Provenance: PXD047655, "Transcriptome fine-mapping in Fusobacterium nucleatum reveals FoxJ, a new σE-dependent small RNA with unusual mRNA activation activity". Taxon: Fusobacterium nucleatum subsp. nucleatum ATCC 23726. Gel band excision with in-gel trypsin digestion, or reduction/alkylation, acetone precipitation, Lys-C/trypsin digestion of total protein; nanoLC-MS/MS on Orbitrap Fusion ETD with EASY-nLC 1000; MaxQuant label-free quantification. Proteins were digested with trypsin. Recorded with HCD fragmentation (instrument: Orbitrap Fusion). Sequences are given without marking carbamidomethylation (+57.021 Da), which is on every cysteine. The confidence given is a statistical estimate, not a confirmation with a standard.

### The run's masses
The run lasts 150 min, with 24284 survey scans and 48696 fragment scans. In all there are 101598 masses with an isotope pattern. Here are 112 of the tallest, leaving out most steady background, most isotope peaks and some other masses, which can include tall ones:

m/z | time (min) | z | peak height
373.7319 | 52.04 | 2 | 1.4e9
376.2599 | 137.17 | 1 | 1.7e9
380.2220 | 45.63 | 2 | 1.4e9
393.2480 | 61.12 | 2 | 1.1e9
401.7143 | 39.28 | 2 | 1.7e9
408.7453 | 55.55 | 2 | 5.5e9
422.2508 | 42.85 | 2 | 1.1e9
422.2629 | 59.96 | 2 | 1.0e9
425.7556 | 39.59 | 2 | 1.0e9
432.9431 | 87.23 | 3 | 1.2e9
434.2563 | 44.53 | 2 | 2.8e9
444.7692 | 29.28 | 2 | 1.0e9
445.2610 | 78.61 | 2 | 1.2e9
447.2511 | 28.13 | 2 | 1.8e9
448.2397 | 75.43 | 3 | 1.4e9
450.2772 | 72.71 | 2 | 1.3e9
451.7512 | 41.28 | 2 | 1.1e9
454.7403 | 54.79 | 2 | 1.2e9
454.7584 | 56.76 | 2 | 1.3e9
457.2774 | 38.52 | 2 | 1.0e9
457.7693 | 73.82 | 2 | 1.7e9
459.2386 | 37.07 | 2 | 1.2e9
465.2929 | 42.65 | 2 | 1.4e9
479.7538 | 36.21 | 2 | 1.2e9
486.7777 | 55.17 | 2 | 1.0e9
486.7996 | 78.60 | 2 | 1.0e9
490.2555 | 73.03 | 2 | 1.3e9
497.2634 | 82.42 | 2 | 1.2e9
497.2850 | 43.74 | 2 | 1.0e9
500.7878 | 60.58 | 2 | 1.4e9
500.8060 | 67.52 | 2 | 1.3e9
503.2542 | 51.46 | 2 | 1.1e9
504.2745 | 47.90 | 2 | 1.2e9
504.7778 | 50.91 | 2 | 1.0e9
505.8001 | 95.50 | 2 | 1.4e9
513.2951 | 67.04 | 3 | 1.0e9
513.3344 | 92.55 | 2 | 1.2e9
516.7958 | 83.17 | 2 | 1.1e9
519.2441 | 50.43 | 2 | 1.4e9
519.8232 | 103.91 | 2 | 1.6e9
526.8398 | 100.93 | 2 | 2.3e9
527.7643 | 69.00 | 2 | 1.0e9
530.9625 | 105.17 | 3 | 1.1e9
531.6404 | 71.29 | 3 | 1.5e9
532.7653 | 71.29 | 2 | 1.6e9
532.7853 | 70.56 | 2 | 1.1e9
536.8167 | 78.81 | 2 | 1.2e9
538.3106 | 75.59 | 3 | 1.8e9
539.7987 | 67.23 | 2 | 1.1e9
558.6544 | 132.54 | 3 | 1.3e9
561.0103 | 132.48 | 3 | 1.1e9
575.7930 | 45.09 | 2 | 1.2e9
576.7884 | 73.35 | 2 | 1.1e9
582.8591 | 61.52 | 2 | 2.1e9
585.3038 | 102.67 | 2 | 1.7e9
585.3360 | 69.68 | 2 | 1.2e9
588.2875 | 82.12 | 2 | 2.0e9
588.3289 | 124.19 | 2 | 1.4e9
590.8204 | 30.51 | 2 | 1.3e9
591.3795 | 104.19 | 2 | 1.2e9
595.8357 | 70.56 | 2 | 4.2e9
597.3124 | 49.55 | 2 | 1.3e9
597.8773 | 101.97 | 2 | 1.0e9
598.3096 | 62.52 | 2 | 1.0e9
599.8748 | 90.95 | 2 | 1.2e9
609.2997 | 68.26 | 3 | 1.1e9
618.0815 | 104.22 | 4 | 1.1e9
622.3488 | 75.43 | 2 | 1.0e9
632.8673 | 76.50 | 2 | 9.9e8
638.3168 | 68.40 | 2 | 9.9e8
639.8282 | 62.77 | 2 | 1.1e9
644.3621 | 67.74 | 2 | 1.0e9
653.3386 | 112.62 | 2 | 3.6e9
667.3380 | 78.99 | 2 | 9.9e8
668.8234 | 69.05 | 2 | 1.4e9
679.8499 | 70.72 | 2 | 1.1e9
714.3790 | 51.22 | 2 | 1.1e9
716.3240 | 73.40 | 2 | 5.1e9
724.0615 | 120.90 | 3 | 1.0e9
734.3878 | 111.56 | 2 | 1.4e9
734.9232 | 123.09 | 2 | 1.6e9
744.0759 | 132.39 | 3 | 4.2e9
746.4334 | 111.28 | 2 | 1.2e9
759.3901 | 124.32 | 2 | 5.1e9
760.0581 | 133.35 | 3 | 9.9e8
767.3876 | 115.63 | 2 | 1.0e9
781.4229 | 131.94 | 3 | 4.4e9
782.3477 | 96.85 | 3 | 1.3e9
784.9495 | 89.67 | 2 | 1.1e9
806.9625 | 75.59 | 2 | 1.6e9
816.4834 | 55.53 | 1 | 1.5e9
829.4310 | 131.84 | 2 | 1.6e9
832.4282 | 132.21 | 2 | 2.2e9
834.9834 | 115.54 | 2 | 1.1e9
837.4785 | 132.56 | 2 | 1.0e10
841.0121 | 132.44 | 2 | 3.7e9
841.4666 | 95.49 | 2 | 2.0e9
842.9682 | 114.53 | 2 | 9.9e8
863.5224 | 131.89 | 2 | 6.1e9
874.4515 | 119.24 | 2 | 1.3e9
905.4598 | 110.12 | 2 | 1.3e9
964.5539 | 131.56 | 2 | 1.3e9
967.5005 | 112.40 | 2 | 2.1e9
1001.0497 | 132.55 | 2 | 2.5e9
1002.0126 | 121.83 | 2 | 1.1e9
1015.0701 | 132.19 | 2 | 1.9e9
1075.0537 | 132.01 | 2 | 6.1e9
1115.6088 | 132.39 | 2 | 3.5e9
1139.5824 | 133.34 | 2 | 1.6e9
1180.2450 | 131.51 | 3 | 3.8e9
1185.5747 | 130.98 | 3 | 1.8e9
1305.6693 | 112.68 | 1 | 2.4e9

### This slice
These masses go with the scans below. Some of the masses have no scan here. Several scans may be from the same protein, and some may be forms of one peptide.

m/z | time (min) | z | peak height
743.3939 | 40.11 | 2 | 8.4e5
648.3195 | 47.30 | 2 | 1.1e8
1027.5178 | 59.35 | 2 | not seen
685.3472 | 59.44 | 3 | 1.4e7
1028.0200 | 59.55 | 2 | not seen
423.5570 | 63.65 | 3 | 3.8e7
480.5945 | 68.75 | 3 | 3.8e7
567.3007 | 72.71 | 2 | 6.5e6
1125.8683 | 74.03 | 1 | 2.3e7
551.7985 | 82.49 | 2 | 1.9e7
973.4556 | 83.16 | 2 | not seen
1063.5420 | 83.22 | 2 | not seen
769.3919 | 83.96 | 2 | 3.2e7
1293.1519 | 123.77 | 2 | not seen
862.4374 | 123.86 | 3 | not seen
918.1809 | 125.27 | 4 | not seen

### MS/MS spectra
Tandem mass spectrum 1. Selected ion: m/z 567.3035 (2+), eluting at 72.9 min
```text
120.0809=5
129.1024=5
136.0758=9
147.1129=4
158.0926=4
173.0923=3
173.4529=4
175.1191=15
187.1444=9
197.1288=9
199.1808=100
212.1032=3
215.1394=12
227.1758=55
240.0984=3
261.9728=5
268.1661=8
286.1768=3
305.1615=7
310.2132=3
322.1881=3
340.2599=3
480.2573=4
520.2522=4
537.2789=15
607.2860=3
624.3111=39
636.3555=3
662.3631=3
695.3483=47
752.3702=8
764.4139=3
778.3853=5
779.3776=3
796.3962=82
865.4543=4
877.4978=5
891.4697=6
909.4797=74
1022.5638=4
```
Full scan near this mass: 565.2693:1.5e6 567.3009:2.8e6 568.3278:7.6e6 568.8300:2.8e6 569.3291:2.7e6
Candidate: QELQEFIAR
Conf.: tentative, 55%
Competing matches: another sequence or form (tentative, 45%)
Peak identities: y1 (175.1191); y1-NH3 (158.0926); b2-H2O (240.0984); immonium F (120.0809)

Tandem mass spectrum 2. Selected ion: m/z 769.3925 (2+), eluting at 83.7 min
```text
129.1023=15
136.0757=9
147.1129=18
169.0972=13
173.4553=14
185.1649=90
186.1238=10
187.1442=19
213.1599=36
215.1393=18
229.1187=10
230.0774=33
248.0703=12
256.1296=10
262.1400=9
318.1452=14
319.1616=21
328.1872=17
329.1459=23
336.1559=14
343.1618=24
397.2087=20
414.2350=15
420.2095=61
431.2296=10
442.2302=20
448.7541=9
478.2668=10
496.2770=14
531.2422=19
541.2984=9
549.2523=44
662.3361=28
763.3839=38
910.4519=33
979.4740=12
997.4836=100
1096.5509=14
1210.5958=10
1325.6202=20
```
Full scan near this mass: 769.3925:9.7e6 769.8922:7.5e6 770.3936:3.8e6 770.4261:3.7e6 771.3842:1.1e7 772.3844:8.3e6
Candidate: VLDNVSFTIETGDK
Conf.: confident, 99%
Competing matches: none
Peak identities: y1 (147.1129); y2 (262.1400); y3 (319.1616); y4 (420.2095); y5 (549.2523); y6 (662.3361); y7 (763.3839); y8 (910.4519); y9 (997.4836); y10 (1096.5509); y11 (1210.5958); y12 (1325.6202); b2 (213.1599); b3 (328.1872); b4 (442.2302); b5 (541.2984); y1-H2O (129.1023); y5-H2O (531.2422); y9-H2O (979.4740); a2 (185.1649); a4 (414.2350); internal TI-CO (187.1442); internal TI (215.1393); internal LD (229.1187); internal DN (230.0774); internal SFT-H2O (318.1452); internal DNV (329.1459); internal SFT (336.1559); internal LDN (343.1618)

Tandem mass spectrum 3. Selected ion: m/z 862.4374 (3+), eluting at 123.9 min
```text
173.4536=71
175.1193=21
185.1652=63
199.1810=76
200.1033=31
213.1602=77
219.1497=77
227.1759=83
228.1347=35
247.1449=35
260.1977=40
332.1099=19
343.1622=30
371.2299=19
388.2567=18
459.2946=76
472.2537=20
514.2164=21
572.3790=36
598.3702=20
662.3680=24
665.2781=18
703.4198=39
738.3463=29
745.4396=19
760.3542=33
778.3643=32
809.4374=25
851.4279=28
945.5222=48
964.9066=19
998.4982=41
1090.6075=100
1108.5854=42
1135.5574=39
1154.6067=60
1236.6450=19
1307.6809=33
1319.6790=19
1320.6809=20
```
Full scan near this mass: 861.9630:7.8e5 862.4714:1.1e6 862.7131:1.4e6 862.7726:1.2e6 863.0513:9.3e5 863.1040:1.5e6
Candidate: FVSDESIVQSSVAQYNQMIAQLK
Conf.: confident, 99%
Competing matches: none
Peak identities: y2 (260.1977); y3 (388.2567); y4 (459.2946); y5 (572.3790); y6 (703.4198); y8 (945.5222); y9 (1108.5854); y10 (1236.6450); y11 (1307.6809); b2 (247.1449); b6 (665.2781); b7 (778.3643); y3-NH3 (371.2299); b7-H2O (760.3542); a2 (219.1497); internal SDE (332.1099)

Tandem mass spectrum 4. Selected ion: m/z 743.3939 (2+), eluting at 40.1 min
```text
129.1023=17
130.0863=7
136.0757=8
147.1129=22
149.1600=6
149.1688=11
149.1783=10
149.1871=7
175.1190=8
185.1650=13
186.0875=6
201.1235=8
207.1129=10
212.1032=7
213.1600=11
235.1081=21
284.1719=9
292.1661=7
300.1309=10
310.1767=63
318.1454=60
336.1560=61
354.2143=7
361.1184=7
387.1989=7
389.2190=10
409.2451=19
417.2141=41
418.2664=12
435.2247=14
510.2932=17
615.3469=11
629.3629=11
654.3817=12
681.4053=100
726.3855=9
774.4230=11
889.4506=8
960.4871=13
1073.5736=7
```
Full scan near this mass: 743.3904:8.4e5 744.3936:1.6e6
Candidate: ANNLLAN(+0.98)NTAQGKR
Conf.: fairly confident, 85%
Competing matches: another sequence or form (doubtful, 15%)
Peak identities: y1 (175.1190); y7 (774.4230); y8 (889.4506); y9 (960.4871); y10 (1073.5736); b2 (186.0875); b3 (300.1309)

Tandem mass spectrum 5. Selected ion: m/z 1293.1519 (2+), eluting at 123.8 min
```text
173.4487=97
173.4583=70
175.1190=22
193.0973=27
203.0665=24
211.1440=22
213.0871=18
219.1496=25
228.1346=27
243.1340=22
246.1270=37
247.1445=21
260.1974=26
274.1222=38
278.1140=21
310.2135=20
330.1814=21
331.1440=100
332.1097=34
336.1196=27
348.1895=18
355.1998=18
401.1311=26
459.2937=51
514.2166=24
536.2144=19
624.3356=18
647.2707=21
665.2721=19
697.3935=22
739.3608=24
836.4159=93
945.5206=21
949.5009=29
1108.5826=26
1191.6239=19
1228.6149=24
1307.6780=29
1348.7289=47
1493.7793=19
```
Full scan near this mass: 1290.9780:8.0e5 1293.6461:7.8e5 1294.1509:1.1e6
The same neutral mass as scan 3, in a different charge state and at about the same time. Recurring here: that scan's b2, b6, y2, y4, y8, y9 and y11.
Candidate: FVSDESIVQSSVAQYNQMIAQLK
Conf.: fairly confident, 90%
Competing matches: none
Peak identities: y2 (260.1974); y4 (459.2937); y8 (945.5206); y9 (1108.5826); y11 (1307.6780); y13 (1493.7793); b2 (247.1445); b6 (665.2721); b6-H2O (647.2707); a2 (219.1496); internal SDE (332.1097)

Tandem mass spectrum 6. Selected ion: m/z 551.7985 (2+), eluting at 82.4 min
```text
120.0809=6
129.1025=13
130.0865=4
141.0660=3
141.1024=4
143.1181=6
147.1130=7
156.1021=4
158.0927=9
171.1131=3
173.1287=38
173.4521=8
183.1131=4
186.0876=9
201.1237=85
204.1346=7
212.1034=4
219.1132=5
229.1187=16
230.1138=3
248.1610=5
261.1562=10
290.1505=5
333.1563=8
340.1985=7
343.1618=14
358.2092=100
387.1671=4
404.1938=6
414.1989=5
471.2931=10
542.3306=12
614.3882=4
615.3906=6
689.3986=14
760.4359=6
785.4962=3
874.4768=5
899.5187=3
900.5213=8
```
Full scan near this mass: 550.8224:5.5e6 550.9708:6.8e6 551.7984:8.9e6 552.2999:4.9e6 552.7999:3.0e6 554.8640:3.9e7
Candidate: DINAFALPGGK
Conf.: confident, 99%
Competing matches: none
Peak identities: y1 (147.1130); y2 (204.1346); y3 (261.1562); y4 (358.2092); y5 (471.2931); y6 (542.3306); y7 (689.3986); y8 (760.4359); y9 (874.4768); b2 (229.1187); b3 (343.1618); b4 (414.1989); y1-H2O (129.1025); y1-NH3 (130.0865); y4-H2O (340.1985); a2 (201.1237); internal NA-CO (158.0927); internal NA (186.0876); internal PGG (212.1034); internal AF (219.1132); internal AFA (290.1505); internal NAF (333.1563); internal NAFA (404.1938); immonium F (120.0809)

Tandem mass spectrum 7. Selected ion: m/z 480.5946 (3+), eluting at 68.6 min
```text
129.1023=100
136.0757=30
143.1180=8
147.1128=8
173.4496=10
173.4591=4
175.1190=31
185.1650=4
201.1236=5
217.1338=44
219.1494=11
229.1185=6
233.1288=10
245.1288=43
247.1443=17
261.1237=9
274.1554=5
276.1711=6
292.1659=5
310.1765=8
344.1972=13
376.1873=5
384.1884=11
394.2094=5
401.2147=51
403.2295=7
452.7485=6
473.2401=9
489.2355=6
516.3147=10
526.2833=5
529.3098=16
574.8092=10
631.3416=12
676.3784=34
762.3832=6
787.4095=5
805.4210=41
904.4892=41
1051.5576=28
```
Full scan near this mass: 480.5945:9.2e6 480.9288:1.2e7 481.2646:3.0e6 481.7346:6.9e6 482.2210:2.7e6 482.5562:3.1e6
Candidate: KYPFVEFKPER
Conf.: confident, 99%
Competing matches: none
Peak identities: y1 (175.1190); y3 (401.2147); y4 (529.3098); y5 (676.3784); y6 (805.4210); y7 (904.4892); y7++ (452.7485); y8 (1051.5576); y8++ (526.2833); y9++ (574.8092); b2 (292.1659); y3-NH3 (384.1884); y6-H2O (787.4095); y6-H2O++ (394.2094); b2-H2O (274.1554); internal VE-CO (201.1236); internal PF-CO (217.1338); internal FV-CO (219.1494); internal VE (229.1185); internal YP-CO (233.1288); internal PF (245.1288); internal FV (247.1443); internal YP (261.1237); internal FK (276.1711); internal PFV (344.1972); internal FVE (376.1873); internal PFVE (473.2401); immonium Y (136.0757)

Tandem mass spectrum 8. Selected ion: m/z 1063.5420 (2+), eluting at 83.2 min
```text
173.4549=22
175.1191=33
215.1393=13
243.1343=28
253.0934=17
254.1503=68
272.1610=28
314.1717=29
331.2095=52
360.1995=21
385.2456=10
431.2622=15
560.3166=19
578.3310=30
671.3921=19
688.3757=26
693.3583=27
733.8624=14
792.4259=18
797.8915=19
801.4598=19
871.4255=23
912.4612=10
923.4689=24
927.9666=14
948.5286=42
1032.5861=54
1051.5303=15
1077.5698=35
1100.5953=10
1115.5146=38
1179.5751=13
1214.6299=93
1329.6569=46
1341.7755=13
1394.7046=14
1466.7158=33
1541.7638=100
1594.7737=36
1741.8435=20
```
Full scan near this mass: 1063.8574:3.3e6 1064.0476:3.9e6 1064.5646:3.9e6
Candidate: GTILFGAHDHEFIQTVANR
Conf.: confident, 99%
Competing matches: none
Peak identities: y1 (175.1191); y3 (360.1995); y5 (560.3166); y6 (688.3757); y7 (801.4598); y8 (948.5286); y9 (1077.5698); y10 (1214.6299); y11 (1329.6569); y12 (1466.7158); y12++ (733.8624); y14 (1594.7737); y14++ (797.8915); y15 (1741.8435); y15++ (871.4255); y16++ (927.9666); b3 (272.1610); b4 (385.2456); b9 (912.4612); b3-H2O (254.1503); internal TI (215.1393); internal HD (253.0934)

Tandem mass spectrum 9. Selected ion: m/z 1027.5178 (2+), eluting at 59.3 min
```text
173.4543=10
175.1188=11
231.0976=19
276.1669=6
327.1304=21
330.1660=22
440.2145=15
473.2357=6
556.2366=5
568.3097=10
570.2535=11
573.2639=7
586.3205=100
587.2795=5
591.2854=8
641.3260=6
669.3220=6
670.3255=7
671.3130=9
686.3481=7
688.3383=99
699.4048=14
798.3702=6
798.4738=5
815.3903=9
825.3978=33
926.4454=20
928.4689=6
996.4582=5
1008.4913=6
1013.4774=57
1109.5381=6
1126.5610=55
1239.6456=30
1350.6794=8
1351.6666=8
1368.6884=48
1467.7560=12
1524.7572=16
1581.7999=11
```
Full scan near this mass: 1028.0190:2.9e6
Candidate: LSGSQNVEILSTHPSSQNR
Conf.: confident, 99%
Competing matches: none
Peak identities: y1 (175.1188); y5 (591.2854); y6 (688.3383); y7 (825.3978); y8 (926.4454); y9 (1013.4774); y10 (1126.5610); y11 (1239.6456); y12 (1368.6884); y13 (1467.7560); y14 (1581.7999); b5 (473.2357); b6 (587.2795); b7 (686.3481); b8 (815.3903); b9 (928.4689); y6-H2O (670.3255); y6-NH3 (671.3130); y9-NH3 (996.4582); y10-NH3 (1109.5381); y12-H2O (1350.6794); y12-NH3 (1351.6666); b6-NH3 (570.2535); b7-NH3 (669.3220); b8-NH3 (798.3702)

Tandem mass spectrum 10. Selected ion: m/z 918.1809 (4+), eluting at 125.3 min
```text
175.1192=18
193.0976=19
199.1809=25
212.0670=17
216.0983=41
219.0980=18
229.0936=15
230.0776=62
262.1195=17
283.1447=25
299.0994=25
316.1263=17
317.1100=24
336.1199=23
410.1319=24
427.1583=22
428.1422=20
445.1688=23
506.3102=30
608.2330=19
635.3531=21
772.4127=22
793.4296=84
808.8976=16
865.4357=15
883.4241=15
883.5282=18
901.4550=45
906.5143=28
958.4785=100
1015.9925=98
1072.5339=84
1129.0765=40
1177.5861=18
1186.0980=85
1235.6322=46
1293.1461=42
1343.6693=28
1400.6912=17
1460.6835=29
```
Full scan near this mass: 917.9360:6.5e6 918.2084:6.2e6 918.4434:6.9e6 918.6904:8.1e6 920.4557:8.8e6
Candidate: DNSQYFNNTDVNLIDWLRPYSPDEHEAFIR at M+1
Conf.: leaning, 80%
Competing matches: DNSQYFN(+0.98)NTDVNLIDWLRPYSPDEHEAFIR (doubtful, 20%)
Peak identities (best match): y1 (175.1192); y4 (506.3102); y5 (635.3531); y6 (772.4127); y7 (901.4550); y12 (1460.6835); y13++ (808.8976); y14++ (865.4357); y15++ (958.4785); y16++ (1015.9925); y17++ (1072.5339); y18++ (1129.0765); y19++ (1186.0980); y20++ (1235.6322); y21++ (1293.1461); y22++ (1343.6693); y23++ (1400.6912); b2 (230.0776); b3 (317.1100); b4 (445.1688); b5 (608.2330); y19-NH3++ (1177.5861); b2-H2O (212.0670); b3-H2O (299.0994); b4-H2O (427.1583); b4-NH3 (428.1422); internal SQ (216.0983); internal NN (229.0936); internal FN (262.1195)

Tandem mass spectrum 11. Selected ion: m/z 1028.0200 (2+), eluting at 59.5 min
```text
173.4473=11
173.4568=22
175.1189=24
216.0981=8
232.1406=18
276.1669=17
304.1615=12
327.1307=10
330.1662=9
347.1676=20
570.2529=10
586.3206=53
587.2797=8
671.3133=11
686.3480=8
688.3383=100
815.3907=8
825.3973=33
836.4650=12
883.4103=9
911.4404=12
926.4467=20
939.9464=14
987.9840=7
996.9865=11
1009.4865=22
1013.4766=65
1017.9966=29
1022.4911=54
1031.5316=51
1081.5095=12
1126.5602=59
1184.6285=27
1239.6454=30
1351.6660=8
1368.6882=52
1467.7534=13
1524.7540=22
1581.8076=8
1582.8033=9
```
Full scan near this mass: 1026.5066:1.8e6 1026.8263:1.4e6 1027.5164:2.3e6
Candidate: LSGSQNVEILSTHPSSQNR at M+1
Conf.: confident, 99%
Competing matches: none
Peak identities: y1 (175.1189); y6 (688.3383); y7 (825.3973); y8 (926.4467); y9 (1013.4766); y10 (1126.5602); y11 (1239.6454); y12 (1368.6882); y13 (1467.7534); y14 (1581.8076); b6 (587.2797); b7 (686.3480); b8 (815.3907); y6-NH3 (671.3133); y12-NH3 (1351.6660); b6-NH3 (570.2529); b9-NH3 (911.4404); internal SQ (216.0981); y14 iso1 (1582.8033)

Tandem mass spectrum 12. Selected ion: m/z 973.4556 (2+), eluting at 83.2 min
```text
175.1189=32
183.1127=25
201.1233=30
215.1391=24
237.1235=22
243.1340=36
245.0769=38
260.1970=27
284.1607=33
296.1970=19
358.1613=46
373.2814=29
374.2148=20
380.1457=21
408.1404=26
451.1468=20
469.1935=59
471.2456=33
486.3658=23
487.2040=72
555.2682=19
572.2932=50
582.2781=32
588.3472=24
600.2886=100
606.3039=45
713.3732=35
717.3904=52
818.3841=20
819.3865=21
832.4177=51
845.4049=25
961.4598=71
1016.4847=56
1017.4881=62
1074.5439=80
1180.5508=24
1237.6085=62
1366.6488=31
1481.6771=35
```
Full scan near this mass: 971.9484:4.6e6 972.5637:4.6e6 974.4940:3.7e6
Candidate: VTTYDEYLEDETIQAR
Conf.: confident, 99%
Competing matches: none
Peak identities: y1 (175.1189); y3 (374.2148); y5 (588.3472); y6 (717.3904); y7 (832.4177); y8 (961.4598); y9 (1074.5439); y10 (1237.6085); y11 (1366.6488); y12 (1481.6771); b2 (201.1233); b2-H2O (183.1127); b3-H2O (284.1607); internal LED (358.1613); internal TYD (380.1457); internal YDE (408.1404); internal LEDE (487.2040)

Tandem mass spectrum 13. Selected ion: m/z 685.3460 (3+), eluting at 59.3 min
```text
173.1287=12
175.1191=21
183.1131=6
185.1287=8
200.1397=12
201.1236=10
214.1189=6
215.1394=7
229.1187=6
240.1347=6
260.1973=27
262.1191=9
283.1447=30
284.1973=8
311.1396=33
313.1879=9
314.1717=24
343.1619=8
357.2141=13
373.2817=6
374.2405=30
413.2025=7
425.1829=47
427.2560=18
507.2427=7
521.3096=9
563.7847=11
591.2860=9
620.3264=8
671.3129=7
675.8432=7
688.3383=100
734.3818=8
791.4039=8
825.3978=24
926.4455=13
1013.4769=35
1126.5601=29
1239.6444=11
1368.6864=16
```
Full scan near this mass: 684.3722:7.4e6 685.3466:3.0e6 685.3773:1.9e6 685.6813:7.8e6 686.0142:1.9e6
Same neutral mass as scan 9, at another charge and at about the same time. Shared peaks include scan 9's y5, y6, y7, y8, y9, y10, y11 and y12.
Candidate: LSGSQNVEILSTHPSSQNR
Conf.: confident, 99%
Competing matches: none
Peak identities: y1 (175.1191); y5 (591.2860); y6 (688.3383); y7 (825.3978); y7++ (413.2025); y8 (926.4455); y9 (1013.4769); y9++ (507.2427); y10 (1126.5601); y10++ (563.7847); y11 (1239.6444); y11++ (620.3264); y12 (1368.6864); y13++ (734.3818); y14++ (791.4039); b2 (201.1236); y6-NH3 (671.3129); y12-H2O++ (675.8432); b2-H2O (183.1131); b3-H2O (240.1347); a2 (173.1287); internal NV (214.1189); internal VE (229.1187); internal NVE (343.1619)

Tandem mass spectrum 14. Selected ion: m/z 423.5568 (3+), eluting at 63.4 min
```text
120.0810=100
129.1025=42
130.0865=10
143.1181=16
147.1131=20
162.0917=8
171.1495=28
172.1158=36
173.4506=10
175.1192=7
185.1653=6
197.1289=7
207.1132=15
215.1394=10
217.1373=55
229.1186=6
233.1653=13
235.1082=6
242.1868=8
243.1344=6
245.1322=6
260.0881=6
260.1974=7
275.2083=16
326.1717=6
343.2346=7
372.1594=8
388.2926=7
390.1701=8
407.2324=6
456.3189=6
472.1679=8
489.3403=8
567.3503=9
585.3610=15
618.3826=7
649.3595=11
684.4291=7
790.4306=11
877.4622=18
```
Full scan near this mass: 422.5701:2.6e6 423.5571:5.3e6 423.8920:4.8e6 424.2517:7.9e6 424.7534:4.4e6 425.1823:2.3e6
Candidate: MLFSGDETLKK
Conf.: confident, 99%
Competing matches: none
Peak identities: y1 (147.1131); y2 (275.2083); y3 (388.2926); y4 (489.3403); y5 (618.3826); y7 (790.4306); y8 (877.4622); b2 (245.1322); y1-H2O (129.1025); y1-NH3 (130.0865); a2 (217.1373); internal TL-H2O (197.1289); internal FS-CO (207.1132); internal TL (215.1394); internal FS (235.1082); internal LK (242.1868); internal SGD (260.0881); internal TLK (343.2346); immonium F (120.0810)

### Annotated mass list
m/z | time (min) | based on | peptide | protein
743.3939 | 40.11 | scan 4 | ANNLLAN(+0.98)NTAQGKR | Peptidase, M48 family (D5RFE0)
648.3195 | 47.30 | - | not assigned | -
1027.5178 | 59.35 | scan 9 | LSGSQNVEILSTHPSSQNR | Peptidase, M48 family (D5RFE0)
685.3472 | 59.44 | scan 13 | LSGSQNVEILSTHPSSQNR | Peptidase, M48 family (D5RFE0)
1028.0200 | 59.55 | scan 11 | LSGSQNVEILSTHPSSQNR at M+1 | Peptidase, M48 family (D5RFE0)
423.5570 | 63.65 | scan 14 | MLFSGDETLKK | ABC transporter, ATP-binding protein (D5RBQ5)
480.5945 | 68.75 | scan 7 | KYPFVEFKPER | ABC transporter, ATP-binding protein (D5RBQ5)
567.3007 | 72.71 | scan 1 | QELQEFIAR (uncertain) | ABC transporter, ATP-binding protein (D5RBQ5), if the peptide is right
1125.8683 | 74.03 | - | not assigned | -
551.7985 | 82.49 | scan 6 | DINAFALPGGK | Peptidase, M48 family (D5RFE0)
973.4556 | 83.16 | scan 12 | VTTYDEYLEDETIQAR | ABC transporter, ATP-binding protein (D5RBQ5)
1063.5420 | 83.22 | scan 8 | GTILFGAHDHEFIQTVANR | ABC transporter, ATP-binding protein (D5RBQ5)
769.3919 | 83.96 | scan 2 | VLDNVSFTIETGDK | ABC transporter, ATP-binding protein (D5RBQ5)
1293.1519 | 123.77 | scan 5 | FVSDESIVQSSVAQYNQMIAQLK | Peptidase, M48 family (D5RFE0)
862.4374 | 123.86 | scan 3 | FVSDESIVQSSVAQYNQMIAQLK | Peptidase, M48 family (D5RFE0)
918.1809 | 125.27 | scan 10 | DNSQYFNNTDVNLIDWLRPYSPDEHEAFIR at M+1 (uncertain) | ABC transporter, ATP-binding protein (D5RBQ5)

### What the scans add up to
- Scans 2, 7, 8, 10, 12 and 14: 6 peptides of ABC transporter, ATP-binding protein (HMPREF0397_0640, D5RBQ5). These scans cover residues 304-314, 335-348, 391-420, 426-436, 487-505 and 518-533 of its 539 residues. Scan 1 may belong here too.
- Scans 3, 4, 5, 6, 9, 11 and 13: 4 peptides of Peptidase, M48 family (HMPREF0397_1925, D5RFE0). These scans cover residues 33-69, 108-118 and 232-250 of its 267 residues.